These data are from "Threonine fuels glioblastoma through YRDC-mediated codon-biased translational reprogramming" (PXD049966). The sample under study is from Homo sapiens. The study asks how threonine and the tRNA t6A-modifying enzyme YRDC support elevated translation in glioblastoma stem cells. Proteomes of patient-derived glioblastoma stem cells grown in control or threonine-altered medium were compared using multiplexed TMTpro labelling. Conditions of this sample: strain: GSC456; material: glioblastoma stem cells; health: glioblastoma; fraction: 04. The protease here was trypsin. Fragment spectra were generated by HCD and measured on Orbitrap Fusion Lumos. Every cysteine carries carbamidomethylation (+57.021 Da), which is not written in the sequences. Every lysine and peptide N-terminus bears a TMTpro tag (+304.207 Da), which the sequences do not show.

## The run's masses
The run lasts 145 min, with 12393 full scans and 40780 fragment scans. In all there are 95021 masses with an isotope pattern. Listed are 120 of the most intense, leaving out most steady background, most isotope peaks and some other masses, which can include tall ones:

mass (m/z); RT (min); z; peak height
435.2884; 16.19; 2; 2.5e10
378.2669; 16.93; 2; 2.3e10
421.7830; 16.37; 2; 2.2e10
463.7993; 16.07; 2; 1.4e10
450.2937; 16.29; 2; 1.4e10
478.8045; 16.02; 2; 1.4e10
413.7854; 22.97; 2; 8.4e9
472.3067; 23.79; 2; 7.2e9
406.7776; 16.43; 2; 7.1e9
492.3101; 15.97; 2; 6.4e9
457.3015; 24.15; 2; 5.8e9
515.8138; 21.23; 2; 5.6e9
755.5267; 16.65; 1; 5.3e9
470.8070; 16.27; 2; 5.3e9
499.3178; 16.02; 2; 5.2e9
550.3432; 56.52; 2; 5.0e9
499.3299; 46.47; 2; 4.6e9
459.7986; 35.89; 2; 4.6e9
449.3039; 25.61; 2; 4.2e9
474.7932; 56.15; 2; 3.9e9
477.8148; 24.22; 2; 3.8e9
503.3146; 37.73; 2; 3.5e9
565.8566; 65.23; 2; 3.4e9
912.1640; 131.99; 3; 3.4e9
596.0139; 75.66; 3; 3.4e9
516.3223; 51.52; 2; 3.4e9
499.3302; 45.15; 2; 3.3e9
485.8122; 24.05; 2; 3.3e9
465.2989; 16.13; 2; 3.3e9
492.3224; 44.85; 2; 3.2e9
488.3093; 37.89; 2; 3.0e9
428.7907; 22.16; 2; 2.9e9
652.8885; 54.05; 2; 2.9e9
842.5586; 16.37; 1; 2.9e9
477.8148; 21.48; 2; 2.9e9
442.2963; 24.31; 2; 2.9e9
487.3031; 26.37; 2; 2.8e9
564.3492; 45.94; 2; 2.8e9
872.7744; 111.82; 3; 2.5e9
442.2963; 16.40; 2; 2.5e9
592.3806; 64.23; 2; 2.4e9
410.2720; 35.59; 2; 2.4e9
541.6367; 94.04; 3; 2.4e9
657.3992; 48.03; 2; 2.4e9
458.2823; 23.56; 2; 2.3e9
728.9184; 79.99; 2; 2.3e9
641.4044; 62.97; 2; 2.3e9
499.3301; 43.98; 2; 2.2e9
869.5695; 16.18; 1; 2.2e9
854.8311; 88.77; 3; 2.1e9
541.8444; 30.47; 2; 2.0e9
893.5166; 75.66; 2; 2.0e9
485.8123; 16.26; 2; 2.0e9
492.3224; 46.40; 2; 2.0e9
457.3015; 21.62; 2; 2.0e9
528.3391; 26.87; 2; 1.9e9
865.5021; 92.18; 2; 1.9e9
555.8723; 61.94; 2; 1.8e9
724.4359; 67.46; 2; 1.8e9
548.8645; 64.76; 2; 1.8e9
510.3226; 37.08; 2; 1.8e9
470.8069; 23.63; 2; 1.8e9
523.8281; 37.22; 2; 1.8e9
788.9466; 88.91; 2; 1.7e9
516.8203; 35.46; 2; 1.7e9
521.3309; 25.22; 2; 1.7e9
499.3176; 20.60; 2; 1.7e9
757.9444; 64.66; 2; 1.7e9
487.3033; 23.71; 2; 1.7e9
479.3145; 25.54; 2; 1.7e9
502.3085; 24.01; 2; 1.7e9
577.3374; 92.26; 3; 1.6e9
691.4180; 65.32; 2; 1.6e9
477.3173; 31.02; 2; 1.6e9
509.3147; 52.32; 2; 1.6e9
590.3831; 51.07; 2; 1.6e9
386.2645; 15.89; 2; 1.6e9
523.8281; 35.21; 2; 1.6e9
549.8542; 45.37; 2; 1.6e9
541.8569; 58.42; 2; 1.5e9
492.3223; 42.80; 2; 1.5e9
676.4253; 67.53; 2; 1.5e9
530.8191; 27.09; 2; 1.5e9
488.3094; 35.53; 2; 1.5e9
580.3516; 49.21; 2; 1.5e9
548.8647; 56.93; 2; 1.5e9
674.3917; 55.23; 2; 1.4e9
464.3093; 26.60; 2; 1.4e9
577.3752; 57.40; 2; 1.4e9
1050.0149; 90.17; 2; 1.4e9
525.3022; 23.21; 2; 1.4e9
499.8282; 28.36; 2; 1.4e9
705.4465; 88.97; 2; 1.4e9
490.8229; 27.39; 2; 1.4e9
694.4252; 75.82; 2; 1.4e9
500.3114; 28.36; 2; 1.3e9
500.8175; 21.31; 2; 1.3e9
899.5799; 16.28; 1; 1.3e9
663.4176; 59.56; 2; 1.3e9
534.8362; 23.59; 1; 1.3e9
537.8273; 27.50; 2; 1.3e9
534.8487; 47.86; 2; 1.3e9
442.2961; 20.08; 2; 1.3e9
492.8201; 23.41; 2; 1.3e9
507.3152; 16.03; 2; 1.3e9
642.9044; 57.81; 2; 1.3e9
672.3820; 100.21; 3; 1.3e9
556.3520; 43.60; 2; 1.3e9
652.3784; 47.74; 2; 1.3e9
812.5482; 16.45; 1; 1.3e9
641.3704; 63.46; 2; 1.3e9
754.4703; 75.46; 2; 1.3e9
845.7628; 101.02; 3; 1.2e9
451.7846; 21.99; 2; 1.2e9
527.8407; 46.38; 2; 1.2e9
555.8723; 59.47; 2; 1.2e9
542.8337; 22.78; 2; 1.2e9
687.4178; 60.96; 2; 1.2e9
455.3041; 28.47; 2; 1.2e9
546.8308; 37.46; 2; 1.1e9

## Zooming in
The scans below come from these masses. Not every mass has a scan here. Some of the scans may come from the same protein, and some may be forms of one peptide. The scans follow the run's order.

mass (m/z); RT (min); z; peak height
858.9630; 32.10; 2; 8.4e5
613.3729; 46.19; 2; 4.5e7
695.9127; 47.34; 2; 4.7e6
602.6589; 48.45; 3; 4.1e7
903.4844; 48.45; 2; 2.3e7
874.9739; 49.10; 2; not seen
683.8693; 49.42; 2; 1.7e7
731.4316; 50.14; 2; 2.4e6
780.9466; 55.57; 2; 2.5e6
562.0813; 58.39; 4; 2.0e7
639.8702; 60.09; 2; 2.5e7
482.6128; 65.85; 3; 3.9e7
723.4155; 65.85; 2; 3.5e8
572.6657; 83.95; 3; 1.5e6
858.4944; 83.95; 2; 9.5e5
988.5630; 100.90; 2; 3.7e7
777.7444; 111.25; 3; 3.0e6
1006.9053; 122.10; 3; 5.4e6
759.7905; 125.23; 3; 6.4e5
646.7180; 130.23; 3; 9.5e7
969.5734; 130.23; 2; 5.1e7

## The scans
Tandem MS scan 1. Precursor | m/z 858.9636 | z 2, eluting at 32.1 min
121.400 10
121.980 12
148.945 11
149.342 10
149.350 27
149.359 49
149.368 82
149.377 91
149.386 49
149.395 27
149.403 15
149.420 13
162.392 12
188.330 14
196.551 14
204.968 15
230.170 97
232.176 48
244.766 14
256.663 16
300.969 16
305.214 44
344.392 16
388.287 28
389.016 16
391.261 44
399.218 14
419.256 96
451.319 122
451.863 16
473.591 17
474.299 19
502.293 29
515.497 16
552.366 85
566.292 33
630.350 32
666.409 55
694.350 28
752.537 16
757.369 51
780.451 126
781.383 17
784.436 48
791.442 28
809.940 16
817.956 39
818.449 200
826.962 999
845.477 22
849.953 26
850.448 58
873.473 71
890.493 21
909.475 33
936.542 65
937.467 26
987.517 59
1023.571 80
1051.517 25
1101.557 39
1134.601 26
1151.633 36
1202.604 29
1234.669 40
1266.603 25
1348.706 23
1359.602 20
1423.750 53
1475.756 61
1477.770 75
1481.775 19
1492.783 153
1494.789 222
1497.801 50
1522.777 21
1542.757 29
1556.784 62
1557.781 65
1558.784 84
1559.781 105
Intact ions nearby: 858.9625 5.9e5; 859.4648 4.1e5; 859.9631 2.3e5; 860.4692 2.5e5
Peak identities: 451.319 -> y1; 552.366 -> y2; 666.409 -> y3; 780.451 -> y4; 936.542 -> y6; 1023.571 -> y7; 1151.633 -> y8; 419.256 -> b1; 566.292 -> b2; 694.350 -> b3; 781.383 -> b4; 937.467 -> b6; 1051.517 -> b7; 1266.603 -> b9; 1134.601 -> y8-NH3; 1234.669 -> y9-CH4SO; 502.293 -> b2-CH4SO; 630.350 -> b3-CH4SO; 873.473 -> b6-CH4SO; 987.517 -> b7-CH4SO; 1101.557 -> b8-CH4SO; 1202.604 -> b9-CH4SO; 391.261 -> a1; 909.475 -> a6; 826.962 -> parent-CH4SO++; 849.953 -> parent-H2O++; 850.448 -> parent-NH3++; 305.214 -> cleaved tag
Sequence: NM[Oxidation]QSGVNNTK, probability 99%
Source protein: NADH dehydrogenase [ubiquinone] iron-sulfur protein 4, mitochondrial (NDUFS4, O43181)

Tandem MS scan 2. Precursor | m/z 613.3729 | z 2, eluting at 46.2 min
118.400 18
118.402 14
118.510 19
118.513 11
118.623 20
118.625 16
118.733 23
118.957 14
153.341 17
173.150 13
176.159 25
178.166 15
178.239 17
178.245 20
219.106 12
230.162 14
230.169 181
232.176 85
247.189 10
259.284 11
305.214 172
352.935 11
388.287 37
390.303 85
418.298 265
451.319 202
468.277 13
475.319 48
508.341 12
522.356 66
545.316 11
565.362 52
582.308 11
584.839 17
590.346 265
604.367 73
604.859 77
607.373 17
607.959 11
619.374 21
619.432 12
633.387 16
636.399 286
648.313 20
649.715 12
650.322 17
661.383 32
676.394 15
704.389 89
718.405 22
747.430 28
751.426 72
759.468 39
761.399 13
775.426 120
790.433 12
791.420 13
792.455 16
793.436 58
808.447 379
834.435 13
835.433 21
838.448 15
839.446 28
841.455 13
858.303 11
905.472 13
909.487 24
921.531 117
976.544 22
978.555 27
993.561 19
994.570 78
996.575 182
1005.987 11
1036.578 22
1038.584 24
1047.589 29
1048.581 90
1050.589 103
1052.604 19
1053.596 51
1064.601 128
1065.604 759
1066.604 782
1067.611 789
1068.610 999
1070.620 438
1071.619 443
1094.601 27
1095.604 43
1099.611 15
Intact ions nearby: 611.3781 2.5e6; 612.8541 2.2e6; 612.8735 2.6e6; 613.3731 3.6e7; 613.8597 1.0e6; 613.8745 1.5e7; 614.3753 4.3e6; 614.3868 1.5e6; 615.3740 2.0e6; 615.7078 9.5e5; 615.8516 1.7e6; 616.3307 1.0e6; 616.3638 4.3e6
Peak identities: 451.319 -> y1; 508.341 -> y2; 565.362 -> y3; 751.426 -> y5; 808.447 -> y6; 418.298 -> b1; 475.319 -> b2; 661.383 -> b4; 718.405 -> b5; 775.426 -> b6; 676.394 -> y4-H2O; 790.433 -> y6-H2O; 791.420 -> y6-NH3; 390.303 -> a1; 633.387 -> a4; 747.430 -> a6; 604.367 -> parent-H2O++; 604.859 -> parent-NH3++; 305.214 -> cleaved tag
Sequence: LGGEGGK, probability 98%
Source protein: GTP-binding protein 10 (GTPBP10, A4D1E9)

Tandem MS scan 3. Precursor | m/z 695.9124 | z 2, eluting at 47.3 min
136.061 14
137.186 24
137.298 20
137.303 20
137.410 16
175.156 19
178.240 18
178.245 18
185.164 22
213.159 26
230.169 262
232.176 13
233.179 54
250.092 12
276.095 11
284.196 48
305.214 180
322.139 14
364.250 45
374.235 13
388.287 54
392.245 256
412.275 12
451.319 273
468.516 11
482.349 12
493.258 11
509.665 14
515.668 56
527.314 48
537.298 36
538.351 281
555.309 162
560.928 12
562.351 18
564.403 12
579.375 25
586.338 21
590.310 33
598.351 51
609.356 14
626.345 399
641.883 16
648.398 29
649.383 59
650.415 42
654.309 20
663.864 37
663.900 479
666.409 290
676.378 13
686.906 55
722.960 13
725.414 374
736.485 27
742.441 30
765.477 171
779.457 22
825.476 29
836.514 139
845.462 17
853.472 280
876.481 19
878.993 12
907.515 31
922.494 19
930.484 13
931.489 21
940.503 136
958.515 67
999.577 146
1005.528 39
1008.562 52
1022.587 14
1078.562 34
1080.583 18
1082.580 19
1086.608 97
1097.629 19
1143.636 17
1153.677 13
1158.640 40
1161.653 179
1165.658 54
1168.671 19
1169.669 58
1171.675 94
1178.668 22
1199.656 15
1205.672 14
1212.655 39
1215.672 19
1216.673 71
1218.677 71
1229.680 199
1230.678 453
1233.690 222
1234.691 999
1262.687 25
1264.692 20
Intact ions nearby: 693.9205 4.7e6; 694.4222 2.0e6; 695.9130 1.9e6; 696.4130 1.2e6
Peak identities: 451.319 -> y1; 538.351 -> y2; 666.409 -> y3; 765.477 -> y4; 836.514 -> y5; 999.577 -> y6; 392.245 -> b1; 555.309 -> b2; 626.345 -> b3; 725.414 -> b4; 853.472 -> b5; 940.503 -> b6; 648.398 -> y3-H2O; 649.383 -> y3-NH3; 374.235 -> y4-H2O++; 537.298 -> b2-H2O; 922.494 -> b6-H2O; 364.250 -> a1; 527.314 -> a2; 598.351 -> a3; 825.476 -> a5; 686.906 -> parent-H2O++; 305.214 -> cleaved tag
Sequence: SYAVQSK, probability 99%
Source protein: Moesin (MSN, P26038)

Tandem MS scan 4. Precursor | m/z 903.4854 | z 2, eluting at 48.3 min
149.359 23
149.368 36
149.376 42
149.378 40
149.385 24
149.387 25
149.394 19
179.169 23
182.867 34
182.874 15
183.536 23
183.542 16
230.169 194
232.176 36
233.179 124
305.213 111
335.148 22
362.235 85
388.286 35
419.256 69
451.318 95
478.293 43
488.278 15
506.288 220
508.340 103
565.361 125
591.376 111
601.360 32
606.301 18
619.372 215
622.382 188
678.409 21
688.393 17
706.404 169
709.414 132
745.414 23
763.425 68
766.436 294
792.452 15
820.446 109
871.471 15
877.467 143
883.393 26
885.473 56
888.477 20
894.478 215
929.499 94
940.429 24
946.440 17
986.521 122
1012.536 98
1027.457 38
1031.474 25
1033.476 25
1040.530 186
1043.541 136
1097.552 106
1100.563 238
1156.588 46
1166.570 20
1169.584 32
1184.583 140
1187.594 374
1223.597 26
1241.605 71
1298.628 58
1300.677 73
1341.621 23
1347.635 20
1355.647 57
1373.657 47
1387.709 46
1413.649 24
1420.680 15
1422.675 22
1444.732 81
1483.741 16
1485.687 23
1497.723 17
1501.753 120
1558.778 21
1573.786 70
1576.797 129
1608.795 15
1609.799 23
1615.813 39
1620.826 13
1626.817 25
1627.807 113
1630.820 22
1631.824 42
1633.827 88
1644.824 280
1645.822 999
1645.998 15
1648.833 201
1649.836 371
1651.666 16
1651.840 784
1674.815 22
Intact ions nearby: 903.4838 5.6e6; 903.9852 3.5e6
Peak identities: 451.318 -> y1; 508.340 -> y2; 565.361 -> y3; 622.382 -> y4; 709.414 -> y5; 766.436 -> y6; 929.499 -> y7; 986.521 -> y8; 1043.541 -> y9; 1100.563 -> y10; 1187.594 -> y11; 1300.677 -> y12; 1387.709 -> y13; 1444.732 -> y14; 362.235 -> b1; 419.256 -> b2; 506.288 -> b3; 619.372 -> b4; 706.404 -> b5; 763.425 -> b6; 820.446 -> b7; 877.467 -> b8; 1040.530 -> b9; 1097.552 -> b10; 1184.583 -> b11; 1241.605 -> b12; 1298.628 -> b13; 1355.647 -> b14; 1169.584 -> y11-H2O; 488.278 -> b3-H2O; 601.360 -> b4-H2O; 688.393 -> b5-H2O; 745.414 -> b6-H2O; 1166.570 -> b11-H2O; 1223.597 -> b12-H2O; 478.293 -> a3; 591.376 -> a4; 678.409 -> a5; 792.452 -> a7; 1012.536 -> a9; 1156.588 -> a11; 894.478 -> parent-H2O++; 305.213 -> cleaved tag
Sequence: GGSISGGGYGSGGGK, probability 99%
Source protein: Keratin, type II cytoskeletal 2 epidermal (KRT2, P35908) (or a close relative), a common contaminant

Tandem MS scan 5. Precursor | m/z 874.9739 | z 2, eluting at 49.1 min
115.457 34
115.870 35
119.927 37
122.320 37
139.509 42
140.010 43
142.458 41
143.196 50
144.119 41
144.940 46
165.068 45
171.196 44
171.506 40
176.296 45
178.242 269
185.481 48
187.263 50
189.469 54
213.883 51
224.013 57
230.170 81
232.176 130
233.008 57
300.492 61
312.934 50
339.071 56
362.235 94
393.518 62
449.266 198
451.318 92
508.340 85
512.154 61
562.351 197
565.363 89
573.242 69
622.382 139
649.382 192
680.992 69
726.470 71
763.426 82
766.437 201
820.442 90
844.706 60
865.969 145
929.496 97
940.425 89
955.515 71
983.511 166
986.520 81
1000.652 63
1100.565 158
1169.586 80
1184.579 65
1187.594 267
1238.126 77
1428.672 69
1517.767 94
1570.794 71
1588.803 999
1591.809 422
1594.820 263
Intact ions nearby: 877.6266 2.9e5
Against scan 4, the neutral mass is about 57.02 Da lighter. Shared peaks include scan 4's y2, y3, y4, y6, y7, y8, y10 and y11. Moved by the same mass: that scan's b3 to 449.266 (b2 here), b4 to 562.351 (b3 here), b5 to 649.382 (b4 here), b7 to 763.426 (b6 here), b8 to 820.442 (b7 here).
Peak identities: 451.318 -> y1; 508.340 -> y2; 565.363 -> y3; 622.382 -> y4; 766.437 -> y6; 929.496 -> y7; 986.520 -> y8; 1100.565 -> y10; 1187.594 -> y11; 362.235 -> b1; 449.266 -> b2; 562.351 -> b3; 649.382 -> b4; 763.426 -> b6; 820.442 -> b7; 983.511 -> b8; 1184.579 -> b11; 1169.586 -> y11-H2O; 955.515 -> a8; 865.969 -> parent-H2O++
Sequence: GSISGGGYGSGGGK, probability 99%
Source protein: Keratin, type II cytoskeletal 2 epidermal (KRT2, P35908) (or a close relative), a common contaminant

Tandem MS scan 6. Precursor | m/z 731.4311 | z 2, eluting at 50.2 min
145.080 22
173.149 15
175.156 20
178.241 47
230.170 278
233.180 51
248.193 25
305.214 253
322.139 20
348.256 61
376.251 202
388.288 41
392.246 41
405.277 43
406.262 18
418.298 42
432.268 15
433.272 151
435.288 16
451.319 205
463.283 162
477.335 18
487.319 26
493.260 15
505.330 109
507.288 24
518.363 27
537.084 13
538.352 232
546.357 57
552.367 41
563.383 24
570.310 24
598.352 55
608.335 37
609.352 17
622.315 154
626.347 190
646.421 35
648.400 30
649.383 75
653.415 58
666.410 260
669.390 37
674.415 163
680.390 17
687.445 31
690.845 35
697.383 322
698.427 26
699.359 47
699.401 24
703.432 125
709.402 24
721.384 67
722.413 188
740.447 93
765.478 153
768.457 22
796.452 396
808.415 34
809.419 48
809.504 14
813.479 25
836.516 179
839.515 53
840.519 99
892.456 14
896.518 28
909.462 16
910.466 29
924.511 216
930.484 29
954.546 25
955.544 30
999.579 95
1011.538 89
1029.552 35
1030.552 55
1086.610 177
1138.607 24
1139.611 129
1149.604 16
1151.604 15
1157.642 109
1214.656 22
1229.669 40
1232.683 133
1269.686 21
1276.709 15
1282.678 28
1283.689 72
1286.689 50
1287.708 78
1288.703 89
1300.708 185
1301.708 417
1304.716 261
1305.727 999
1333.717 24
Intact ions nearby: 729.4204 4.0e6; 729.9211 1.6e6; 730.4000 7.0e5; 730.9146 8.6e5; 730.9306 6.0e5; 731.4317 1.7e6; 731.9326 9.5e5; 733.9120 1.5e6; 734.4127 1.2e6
Against scan 3, this peptide measures about 71.04 Da heavier. Recurring here: that scan's y1, y2, y3, y4, y5 and y6. Shifted by that mass: that scan's b1 to 463.283 (b2 here), b2 to 626.347 (b3 here), b3 to 697.383 (b4 here), b4 to 796.452 (b5 here), b5 to 924.511 (b6 here).
Peak identities: 451.319 -> y1; 538.352 -> y2; 666.410 -> y3; 765.478 -> y4; 836.516 -> y5; 999.579 -> y6; 1086.610 -> y7; 376.251 -> b1; 463.283 -> b2; 626.347 -> b3; 697.383 -> b4; 796.452 -> b5; 924.511 -> b6; 1011.538 -> b7; 648.400 -> y3-H2O; 649.383 -> y3-NH3; 608.335 -> b3-H2O; 348.256 -> a1; 435.288 -> a2; 598.352 -> a3; 669.390 -> a4; 768.457 -> a5; 896.518 -> a6; 322.139 -> internal SYA; 305.214 -> cleaved tag
Sequence: ASYAVQSK, probability 99%
Source protein: Moesin (MSN, P26038)

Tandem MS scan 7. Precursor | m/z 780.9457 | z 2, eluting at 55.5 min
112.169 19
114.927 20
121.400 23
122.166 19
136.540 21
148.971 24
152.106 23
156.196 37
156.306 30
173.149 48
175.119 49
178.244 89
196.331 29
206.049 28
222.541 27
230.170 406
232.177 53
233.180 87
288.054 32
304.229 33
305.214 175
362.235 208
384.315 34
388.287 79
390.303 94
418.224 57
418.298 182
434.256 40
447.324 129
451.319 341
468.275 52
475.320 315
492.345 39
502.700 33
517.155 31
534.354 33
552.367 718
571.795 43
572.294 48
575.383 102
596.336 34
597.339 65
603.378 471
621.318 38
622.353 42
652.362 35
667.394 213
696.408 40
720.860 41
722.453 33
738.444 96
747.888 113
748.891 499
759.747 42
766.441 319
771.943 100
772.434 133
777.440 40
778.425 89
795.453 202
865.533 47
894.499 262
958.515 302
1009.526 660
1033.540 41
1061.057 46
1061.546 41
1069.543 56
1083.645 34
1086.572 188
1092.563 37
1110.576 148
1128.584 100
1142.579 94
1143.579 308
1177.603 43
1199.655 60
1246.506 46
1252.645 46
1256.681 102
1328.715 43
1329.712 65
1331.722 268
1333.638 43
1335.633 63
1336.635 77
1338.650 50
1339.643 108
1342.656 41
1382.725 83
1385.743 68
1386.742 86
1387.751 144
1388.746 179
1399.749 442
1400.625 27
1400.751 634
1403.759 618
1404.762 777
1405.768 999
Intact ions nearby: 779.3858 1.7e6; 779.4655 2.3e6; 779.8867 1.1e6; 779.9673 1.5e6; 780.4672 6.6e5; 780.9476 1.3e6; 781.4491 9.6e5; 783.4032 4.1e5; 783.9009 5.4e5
Peak identities: 451.319 -> y1; 552.367 -> y2; 667.394 -> y3; 795.453 -> y4; 958.515 -> y5; 1086.572 -> y6; 1199.655 -> y7; 362.235 -> b1; 475.320 -> b2; 603.378 -> b3; 766.441 -> b4; 894.499 -> b5; 1009.526 -> b6; 1110.576 -> b7; 534.354 -> y2-H2O; 777.440 -> y4-H2O; 778.425 -> y4-NH3; 1069.543 -> y6-NH3; 1092.563 -> b7-H2O; 447.324 -> a2; 575.383 -> a3; 738.444 -> a4; 771.943 -> parent-H2O++; 772.434 -> parent-NH3++; 305.214 -> cleaved tag
Sequence: GLQYQDTK, probability 99%
Source protein: Moesin (MSN, P26038)

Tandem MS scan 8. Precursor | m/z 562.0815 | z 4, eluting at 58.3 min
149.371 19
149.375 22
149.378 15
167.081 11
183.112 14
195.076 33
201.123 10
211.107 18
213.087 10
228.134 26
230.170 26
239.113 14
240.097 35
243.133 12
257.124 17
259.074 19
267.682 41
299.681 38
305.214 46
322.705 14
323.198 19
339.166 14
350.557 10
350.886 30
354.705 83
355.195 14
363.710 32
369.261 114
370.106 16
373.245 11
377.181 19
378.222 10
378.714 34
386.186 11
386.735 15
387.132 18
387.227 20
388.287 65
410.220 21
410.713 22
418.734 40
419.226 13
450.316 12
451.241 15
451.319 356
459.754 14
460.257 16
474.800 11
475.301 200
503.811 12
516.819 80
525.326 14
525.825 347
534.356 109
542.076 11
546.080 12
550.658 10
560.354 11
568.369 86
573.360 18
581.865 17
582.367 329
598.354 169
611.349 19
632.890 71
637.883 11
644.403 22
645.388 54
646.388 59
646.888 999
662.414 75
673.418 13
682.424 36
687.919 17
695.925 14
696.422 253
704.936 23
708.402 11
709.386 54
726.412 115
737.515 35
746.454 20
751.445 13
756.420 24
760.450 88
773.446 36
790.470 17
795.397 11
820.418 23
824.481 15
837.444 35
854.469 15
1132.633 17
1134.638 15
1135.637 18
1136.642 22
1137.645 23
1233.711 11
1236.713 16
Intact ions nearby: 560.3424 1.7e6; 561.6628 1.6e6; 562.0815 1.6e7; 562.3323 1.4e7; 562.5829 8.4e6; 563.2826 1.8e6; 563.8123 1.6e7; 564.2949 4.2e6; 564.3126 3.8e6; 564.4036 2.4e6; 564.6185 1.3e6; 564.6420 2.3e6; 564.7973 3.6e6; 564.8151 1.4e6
Peak identities: 451.319 -> y1; 598.354 -> y2; 299.681 -> y2++; 726.412 -> y3; 363.710 -> y3++; 854.469 -> y4; 737.515 -> b1; 369.261 -> b1++; 475.301 -> b3++; 525.825 -> b4++; 582.367 -> b5++; 646.888 -> b6++; 696.422 -> b7++; 760.450 -> b8++; 824.481 -> b9++; 534.356 -> y2-CH4SO; 267.682 -> y2-CH4SO++; 662.414 -> y3-CH4SO; 708.402 -> y3-H2O; 709.386 -> y3-NH3; 355.195 -> y3-NH3++; 790.470 -> y4-CH4SO; 837.444 -> y4-NH3; 419.226 -> y4-NH3++; 516.819 -> b4-H2O++; 573.360 -> b5-H2O++; 637.883 -> b6-H2O++; 751.445 -> b8-H2O++; 546.080 -> parent-CH4SO++++; 213.087 -> internal PD; 228.134 -> internal VQ; 243.133 -> internal IE; 257.124 -> internal QQ; 305.214 -> cleaved tag
Sequence: KPDTIEVQQM[Oxidation]K, probability 99%
Source protein: Moesin (MSN, P26038) (or a close relative)

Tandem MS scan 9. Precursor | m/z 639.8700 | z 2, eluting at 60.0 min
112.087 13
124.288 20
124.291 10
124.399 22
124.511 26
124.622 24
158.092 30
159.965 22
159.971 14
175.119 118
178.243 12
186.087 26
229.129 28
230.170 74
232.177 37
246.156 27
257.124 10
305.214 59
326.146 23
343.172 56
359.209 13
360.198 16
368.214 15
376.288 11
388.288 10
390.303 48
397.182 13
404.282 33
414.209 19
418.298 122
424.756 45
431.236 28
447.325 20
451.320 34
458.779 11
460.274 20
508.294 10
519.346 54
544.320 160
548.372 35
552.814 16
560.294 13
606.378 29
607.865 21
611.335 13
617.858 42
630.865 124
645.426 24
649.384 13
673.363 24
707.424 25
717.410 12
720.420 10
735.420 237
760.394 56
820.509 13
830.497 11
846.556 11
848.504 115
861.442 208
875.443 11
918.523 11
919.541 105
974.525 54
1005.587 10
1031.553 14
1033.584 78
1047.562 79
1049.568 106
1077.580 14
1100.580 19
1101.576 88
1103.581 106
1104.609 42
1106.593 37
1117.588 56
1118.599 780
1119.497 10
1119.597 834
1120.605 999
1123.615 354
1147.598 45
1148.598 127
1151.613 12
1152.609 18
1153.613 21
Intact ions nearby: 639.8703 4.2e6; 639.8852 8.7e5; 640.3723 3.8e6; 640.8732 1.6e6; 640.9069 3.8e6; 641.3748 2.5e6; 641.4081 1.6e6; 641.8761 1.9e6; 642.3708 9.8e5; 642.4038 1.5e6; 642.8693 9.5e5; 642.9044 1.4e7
Peak identities: 175.119 -> y1; 246.156 -> y2; 360.198 -> y3; 431.236 -> y4; 544.320 -> y5; 673.363 -> y6; 760.394 -> y7; 861.442 -> y8; 418.298 -> b1; 519.346 -> b2; 606.378 -> b3; 735.420 -> b4; 848.504 -> b5; 919.541 -> b6; 1033.584 -> b7; 158.092 -> y1-NH3; 229.129 -> y2-NH3; 343.172 -> y3-NH3; 414.209 -> y4-NH3; 717.410 -> b4-H2O; 830.497 -> b5-H2O; 390.303 -> a1; 707.424 -> a4; 820.509 -> a5; 1005.587 -> a7; 630.865 -> parent-H2O++; 257.124 -> internal ANA; 112.087 -> imm. R-NH3; 305.214 -> cleaved tag
Sequence: LTSELANAR, probability 99%
Source protein: Moesin (MSN, P26038)

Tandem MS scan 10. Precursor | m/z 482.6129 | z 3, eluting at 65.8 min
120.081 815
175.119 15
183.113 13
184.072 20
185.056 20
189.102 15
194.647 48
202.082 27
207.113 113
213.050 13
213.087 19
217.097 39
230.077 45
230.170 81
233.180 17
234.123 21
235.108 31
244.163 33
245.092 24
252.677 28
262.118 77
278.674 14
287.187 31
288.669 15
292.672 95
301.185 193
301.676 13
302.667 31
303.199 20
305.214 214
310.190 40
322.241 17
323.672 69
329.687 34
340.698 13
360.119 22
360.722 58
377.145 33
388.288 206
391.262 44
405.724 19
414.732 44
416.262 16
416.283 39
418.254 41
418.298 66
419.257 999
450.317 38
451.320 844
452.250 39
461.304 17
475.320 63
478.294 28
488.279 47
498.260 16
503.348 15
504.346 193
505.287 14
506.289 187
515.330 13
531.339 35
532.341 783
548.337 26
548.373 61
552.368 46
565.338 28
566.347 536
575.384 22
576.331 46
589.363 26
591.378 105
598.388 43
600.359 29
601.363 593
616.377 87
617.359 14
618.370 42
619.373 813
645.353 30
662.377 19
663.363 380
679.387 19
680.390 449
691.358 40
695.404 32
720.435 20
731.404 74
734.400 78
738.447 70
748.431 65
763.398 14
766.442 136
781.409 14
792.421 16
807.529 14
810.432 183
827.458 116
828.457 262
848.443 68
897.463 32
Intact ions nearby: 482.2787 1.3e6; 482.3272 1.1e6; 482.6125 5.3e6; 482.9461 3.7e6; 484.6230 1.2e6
Peak identities: 451.320 -> y1; 566.347 -> y2; 680.390 -> y3; 340.698 -> y3++; 827.458 -> y4; 419.257 -> b1; 532.341 -> b2; 619.373 -> b3; 766.442 -> b4; 548.337 -> y2-H2O; 662.377 -> y3-H2O; 663.363 -> y3-NH3; 810.432 -> y4-NH3; 897.463 -> y5-NH3; 505.287 -> y6-H2O++; 601.363 -> b3-H2O; 748.431 -> b4-H2O; 391.262 -> a1; 504.346 -> a2; 591.378 -> a3; 738.447 -> a4; 202.082 -> internal ND-CO; 207.113 -> internal SF-CO; 217.097 -> internal SF-H2O; 230.077 -> internal ND; 234.123 -> internal FN-CO; 235.108 -> internal SF; 262.118 -> internal FN; 377.145 -> internal FND; 120.081 -> imm. F; 305.214 -> cleaved tag
Sequence: NISFNDK, probability 99%
Source protein: Moesin (MSN, P26038) (or a close relative)

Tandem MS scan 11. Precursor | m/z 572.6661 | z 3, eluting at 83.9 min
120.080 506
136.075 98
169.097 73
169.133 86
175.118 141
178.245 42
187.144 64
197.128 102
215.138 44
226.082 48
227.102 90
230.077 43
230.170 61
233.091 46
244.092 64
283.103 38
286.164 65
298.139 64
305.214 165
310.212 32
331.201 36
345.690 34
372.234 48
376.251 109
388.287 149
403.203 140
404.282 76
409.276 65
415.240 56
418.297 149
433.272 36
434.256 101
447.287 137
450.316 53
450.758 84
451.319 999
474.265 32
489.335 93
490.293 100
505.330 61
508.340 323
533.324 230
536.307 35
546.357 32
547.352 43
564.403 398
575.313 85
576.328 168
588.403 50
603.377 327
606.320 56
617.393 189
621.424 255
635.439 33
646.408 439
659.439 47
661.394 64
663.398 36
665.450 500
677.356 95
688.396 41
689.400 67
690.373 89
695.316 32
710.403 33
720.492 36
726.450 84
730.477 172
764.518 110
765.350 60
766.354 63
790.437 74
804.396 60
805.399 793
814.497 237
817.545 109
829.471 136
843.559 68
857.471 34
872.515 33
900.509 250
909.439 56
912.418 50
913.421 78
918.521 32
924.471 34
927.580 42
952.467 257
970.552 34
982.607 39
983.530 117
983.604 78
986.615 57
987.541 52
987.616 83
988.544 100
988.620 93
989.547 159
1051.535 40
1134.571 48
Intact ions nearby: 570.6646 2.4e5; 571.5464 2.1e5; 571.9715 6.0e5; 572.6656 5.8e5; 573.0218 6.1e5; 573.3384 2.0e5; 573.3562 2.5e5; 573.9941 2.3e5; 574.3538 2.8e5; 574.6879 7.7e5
Peak identities: 451.319 -> y1; 564.403 -> y2; 665.450 -> y3; 764.518 -> y4; 376.251 -> b1; 447.287 -> b2; 576.328 -> b3; 690.373 -> b4; 805.399 -> b5; 952.467 -> b6; 1051.535 -> b7; 1134.571 -> b8-H2O; 924.471 -> a6; 120.080 -> imm. F; 305.214 -> cleaved tag
Sequence: AAENDFVTLK, probability 99%
Source protein: Keratin, type II cytoskeletal 2 epidermal (KRT2, P35908) (or a close relative), a common contaminant

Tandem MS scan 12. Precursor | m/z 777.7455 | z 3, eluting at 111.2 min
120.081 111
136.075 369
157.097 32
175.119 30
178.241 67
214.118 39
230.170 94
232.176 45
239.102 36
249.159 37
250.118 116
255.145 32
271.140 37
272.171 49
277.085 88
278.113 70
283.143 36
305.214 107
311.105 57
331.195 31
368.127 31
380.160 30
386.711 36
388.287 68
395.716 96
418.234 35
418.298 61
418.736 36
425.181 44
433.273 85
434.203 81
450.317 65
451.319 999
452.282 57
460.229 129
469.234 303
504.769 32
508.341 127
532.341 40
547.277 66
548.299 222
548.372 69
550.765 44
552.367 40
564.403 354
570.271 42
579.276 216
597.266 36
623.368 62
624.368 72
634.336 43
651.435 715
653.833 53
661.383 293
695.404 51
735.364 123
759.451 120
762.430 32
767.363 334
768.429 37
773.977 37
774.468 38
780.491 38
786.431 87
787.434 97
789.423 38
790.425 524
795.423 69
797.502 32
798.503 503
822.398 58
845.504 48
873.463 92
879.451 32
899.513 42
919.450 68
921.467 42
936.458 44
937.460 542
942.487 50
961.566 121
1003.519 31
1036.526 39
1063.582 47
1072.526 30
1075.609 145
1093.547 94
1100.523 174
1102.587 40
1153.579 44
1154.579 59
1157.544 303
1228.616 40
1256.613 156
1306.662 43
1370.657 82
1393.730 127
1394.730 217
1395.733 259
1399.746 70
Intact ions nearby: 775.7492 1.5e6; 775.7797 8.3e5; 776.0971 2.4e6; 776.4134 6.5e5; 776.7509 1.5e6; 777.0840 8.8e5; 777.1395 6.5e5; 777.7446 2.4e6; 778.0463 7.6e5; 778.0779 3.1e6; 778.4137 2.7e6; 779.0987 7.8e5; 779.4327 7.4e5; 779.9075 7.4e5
Peak identities: 451.319 -> y1; 564.403 -> y2; 651.435 -> y3; 798.503 -> y4; 961.566 -> y5; 1075.609 -> y6; 433.273 -> b1; 548.299 -> b2; 661.383 -> b3; 790.425 -> b4; 937.460 -> b5; 1100.523 -> b6; 1157.544 -> b7; 1256.613 -> b8; 1370.657 -> b9; 780.491 -> y4-H2O; 873.463 -> b5-CH4SO; 919.450 -> b5-H2O; 1036.526 -> b6-CH4SO; 1093.547 -> b7-CH4SO; 1306.662 -> b9-CH4SO; 762.430 -> a4; 1072.526 -> a6; 1228.616 -> a8; 157.097 -> internal GV; 214.118 -> internal VN; 250.118 -> internal NY-CO; 271.140 -> internal GVN; 277.085 -> internal EM[Oxidation]; 278.113 -> internal NY; 311.105 -> internal M[Oxidation]Y; 368.127 -> internal M[Oxidation]YG; 425.181 -> internal NYF; 434.203 -> internal YGVN; 120.081 -> imm. F; 136.075 -> imm. Y; 305.214 -> cleaved tag
Sequence: QDLEM[Oxidation]YGVNYFSIK, probability 99%
Source protein: Moesin (MSN, P26038)

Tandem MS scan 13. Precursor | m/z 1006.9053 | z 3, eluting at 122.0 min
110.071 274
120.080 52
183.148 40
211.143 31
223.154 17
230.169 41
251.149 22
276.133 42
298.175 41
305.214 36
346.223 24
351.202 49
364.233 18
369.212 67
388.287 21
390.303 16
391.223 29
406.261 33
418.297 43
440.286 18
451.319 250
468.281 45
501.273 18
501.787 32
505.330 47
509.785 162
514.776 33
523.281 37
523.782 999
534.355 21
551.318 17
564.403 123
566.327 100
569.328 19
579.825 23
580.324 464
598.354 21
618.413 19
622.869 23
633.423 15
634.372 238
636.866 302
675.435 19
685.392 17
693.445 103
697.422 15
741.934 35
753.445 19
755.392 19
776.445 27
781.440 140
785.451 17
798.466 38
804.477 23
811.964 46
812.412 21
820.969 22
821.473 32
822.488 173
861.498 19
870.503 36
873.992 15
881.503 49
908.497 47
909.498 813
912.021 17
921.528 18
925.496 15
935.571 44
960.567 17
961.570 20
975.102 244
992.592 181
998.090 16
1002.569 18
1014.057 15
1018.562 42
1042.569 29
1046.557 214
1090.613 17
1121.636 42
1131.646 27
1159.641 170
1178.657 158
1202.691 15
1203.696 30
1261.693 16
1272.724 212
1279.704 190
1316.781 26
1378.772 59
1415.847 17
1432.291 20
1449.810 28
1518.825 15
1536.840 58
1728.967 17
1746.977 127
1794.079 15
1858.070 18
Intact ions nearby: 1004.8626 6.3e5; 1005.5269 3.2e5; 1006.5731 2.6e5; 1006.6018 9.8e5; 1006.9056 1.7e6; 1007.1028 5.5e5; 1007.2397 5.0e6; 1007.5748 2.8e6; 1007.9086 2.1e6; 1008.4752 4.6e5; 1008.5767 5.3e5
Peak identities: 451.319 -> y1; 564.403 -> y2; 693.445 -> y3; 822.488 -> y4; 935.571 -> y5; 992.592 -> y6; 1121.636 -> y7; 1178.657 -> y8; 1279.704 -> y9; 1378.772 -> y10; 1449.810 -> y11; 1536.840 -> y12; 1746.977 -> y14; 873.992 -> y14++; 406.261 -> b1; 505.330 -> b2; 634.372 -> b3; 781.440 -> b4; 909.498 -> b5; 1046.557 -> b6; 523.782 -> b6++; 1159.641 -> b7; 580.324 -> b7++; 1272.724 -> b8; 636.866 -> b8++; 685.392 -> b9++; 741.934 -> b10++; 785.451 -> b11++; 820.969 -> b12++; 870.503 -> b13++; 1014.057 -> b16++; 1042.569 -> b17++; 675.435 -> y3-H2O; 804.477 -> y4-H2O; 1261.693 -> y9-H2O; 1518.825 -> y12-H2O; 1728.967 -> y14-H2O; 921.528 -> y15-H2O++; 514.776 -> b6-H2O++; 776.445 -> b11-H2O++; 811.964 -> b12-H2O++; 861.498 -> b13-H2O++; 912.021 -> b14-H2O++; 753.445 -> a4; 881.503 -> a5; 1018.562 -> a6; 1131.646 -> a7; 183.148 -> internal IP-CO; 211.143 -> internal IP; 223.154 -> internal HI-CO; 251.149 -> internal HI; 276.133 -> internal FQ; 298.175 -> internal PIS; 364.233 -> internal HII; 369.212 -> internal PISA; 468.281 -> internal PISAV; 569.328 -> internal PISAVT; 110.071 -> imm. H; 120.080 -> imm. F; 305.214 -> cleaved tag; 821.473 -> b12++ M+1
Sequence: TVEFQHIIPISAVTGEGIEELK, probability 99%
Source protein: GTP-binding protein 10 (GTPBP10, A4D1E9)

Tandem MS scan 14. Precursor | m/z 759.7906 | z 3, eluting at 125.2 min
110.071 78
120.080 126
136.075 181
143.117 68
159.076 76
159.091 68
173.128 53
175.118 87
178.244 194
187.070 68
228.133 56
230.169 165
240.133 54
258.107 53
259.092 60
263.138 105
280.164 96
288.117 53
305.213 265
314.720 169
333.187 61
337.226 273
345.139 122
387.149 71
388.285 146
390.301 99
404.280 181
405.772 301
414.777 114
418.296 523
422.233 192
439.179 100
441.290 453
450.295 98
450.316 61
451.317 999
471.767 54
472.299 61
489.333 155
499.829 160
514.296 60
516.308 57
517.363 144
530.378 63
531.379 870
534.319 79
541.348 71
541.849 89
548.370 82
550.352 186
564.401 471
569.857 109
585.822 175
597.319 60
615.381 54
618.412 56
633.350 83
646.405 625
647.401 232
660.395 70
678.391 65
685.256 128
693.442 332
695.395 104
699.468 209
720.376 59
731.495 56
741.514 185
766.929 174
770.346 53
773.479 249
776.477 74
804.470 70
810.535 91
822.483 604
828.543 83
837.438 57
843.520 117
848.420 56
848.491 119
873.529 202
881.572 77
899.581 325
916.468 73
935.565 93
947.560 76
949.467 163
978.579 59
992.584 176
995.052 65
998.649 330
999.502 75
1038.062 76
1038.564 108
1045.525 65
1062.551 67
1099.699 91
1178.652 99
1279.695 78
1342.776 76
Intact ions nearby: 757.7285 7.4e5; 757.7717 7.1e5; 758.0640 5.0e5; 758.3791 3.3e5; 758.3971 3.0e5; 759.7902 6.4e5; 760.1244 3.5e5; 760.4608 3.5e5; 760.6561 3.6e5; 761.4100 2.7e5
Compared with scan 13, the neutral mass is about 741.34 Da lighter. Recurring here: that scan's y1, y2, y3, y4, y5, y6, y8 and y9. Shifted by that mass: scan 13's b7 to 418.296 (b1 here), b8 to 531.379 (b2 here).
Peak identities: 451.317 -> y1; 564.401 -> y2; 693.442 -> y3; 822.483 -> y4; 935.565 -> y5; 992.584 -> y6; 1178.652 -> y8; 1279.695 -> y9; 418.296 -> b1; 531.379 -> b2; 741.514 -> b4; 828.543 -> b5; 899.581 -> b6; 998.649 -> b7; 1099.699 -> b8; 1342.776 -> b11; 804.470 -> y4-H2O; 810.535 -> b5-H2O; 881.572 -> b6-H2O; 390.301 -> a1; 288.117 -> internal TGE; 345.139 -> internal TGEG; 305.213 -> cleaved tag
Sequence: IIPISAVTGEGIEELK, probability 99%
Source protein: GTP-binding protein 10 (GTPBP10, A4D1E9)

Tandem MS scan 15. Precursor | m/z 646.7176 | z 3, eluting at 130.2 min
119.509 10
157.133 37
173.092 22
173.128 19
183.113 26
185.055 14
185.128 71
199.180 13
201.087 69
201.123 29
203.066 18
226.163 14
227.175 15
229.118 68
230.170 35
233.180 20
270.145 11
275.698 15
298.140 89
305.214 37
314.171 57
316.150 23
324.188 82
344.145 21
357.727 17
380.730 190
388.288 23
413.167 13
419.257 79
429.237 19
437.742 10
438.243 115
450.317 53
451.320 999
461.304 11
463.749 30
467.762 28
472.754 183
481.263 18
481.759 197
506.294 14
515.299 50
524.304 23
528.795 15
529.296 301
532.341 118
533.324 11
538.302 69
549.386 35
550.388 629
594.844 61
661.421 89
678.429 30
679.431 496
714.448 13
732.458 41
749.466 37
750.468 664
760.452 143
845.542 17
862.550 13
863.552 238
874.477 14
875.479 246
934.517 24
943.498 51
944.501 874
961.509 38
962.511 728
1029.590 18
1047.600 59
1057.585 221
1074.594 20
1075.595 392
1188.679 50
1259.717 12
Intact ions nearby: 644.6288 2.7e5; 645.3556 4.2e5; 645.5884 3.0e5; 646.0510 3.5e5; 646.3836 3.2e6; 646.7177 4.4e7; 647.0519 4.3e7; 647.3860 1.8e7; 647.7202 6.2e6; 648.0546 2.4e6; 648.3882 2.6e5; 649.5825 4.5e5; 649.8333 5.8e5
Peak identities: 451.320 -> y1; 226.163 -> y1++; 550.388 -> y2; 275.698 -> y2++; 679.431 -> y3; 750.468 -> y4; 863.552 -> y5; 419.257 -> b1; 532.341 -> b2; 760.452 -> b4; 875.479 -> b5; 962.511 -> b6; 1075.595 -> b7; 1188.679 -> b8; 1259.717 -> b9; 661.421 -> y3-H2O; 732.458 -> y4-H2O; 845.542 -> y5-H2O; 944.501 -> b6-H2O; 1057.585 -> b7-H2O; 934.517 -> a6; 1047.600 -> a7; 157.133 -> internal IA-CO; 173.092 -> internal AE-CO; 173.128 -> internal SI-CO; 183.113 -> internal SI-H2O; 185.055 -> internal DS-H2O; 185.128 -> internal IA; 199.180 -> internal II-CO; 201.087 -> internal AE; 201.123 -> internal SI; 203.066 -> internal DS; 227.175 -> internal II; 229.118 -> internal LD; 298.140 -> internal LDS-H2O; 314.171 -> internal IAE; 316.150 -> internal LDS; 344.145 -> internal DLD; 429.237 -> internal LDSI; 305.214 -> cleaved tag
Sequence: NLDLDSIIAEVK, probability 99%
Source protein: Keratin, type II cytoskeletal 2 epidermal (KRT2, P35908) (or a close relative), a common contaminant

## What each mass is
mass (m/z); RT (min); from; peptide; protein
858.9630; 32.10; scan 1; NM[Oxidation]QSGVNNTK; NDUFS4
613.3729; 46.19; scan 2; LGGEGGK; GTPBP10
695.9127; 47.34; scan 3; SYAVQSK; MSN
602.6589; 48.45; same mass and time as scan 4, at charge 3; GGSISGGGYGSGGGK; KRT2 (or a close relative), a contaminant
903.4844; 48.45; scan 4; GGSISGGGYGSGGGK; KRT2 (or a close relative), a contaminant
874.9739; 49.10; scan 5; GSISGGGYGSGGGK; KRT2 (or a close relative), a contaminant
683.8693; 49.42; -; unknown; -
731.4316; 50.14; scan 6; ASYAVQSK; MSN
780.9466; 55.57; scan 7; GLQYQDTK; MSN
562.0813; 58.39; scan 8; KPDTIEVQQM[Oxidation]K; MSN (or a close relative)
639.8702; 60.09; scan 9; LTSELANAR; MSN
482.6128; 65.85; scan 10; NISFNDK; MSN (or a close relative)
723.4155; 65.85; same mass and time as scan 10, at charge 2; NISFNDK; MSN (or a close relative)
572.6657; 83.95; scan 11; AAENDFVTLK; KRT2 (or a close relative), a contaminant
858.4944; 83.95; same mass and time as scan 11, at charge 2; AAENDFVTLK; KRT2 (or a close relative), a contaminant
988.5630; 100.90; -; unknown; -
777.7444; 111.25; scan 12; QDLEM[Oxidation]YGVNYFSIK; MSN
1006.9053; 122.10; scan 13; TVEFQHIIPISAVTGEGIEELK; GTPBP10
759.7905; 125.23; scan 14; IIPISAVTGEGIEELK; GTPBP10
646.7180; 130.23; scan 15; NLDLDSIIAEVK; KRT2 (or a close relative), a contaminant
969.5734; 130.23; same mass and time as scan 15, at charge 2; NLDLDSIIAEVK; KRT2 (or a close relative), a contaminant

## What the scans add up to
- Scans 2, 13 and 14: 3 peptides of GTP-binding protein 10 (GTPBP10, A4D1E9). These scans cover residues 35-41 and 315-336 of its 387 residues.
- Scans 3, 6, 7, 8, 9, 10 and 12: 7 peptides of Moesin (MSN, P26038). These scans cover residues 46-53, 126-133, 196-209, 247-253, 296-306 and 525-533 of its 577 residues. 2 of the peptides could also come from a close relative.
- Scans 4, 5, 11 and 15: 4 peptides of Keratin, type II cytoskeletal 2 epidermal (KRT2, P35908), a common contaminant. These scans cover residues 277-286, 342-353 and 581-595 of its 639 residues. 1 of the peptides could also come from a close relative.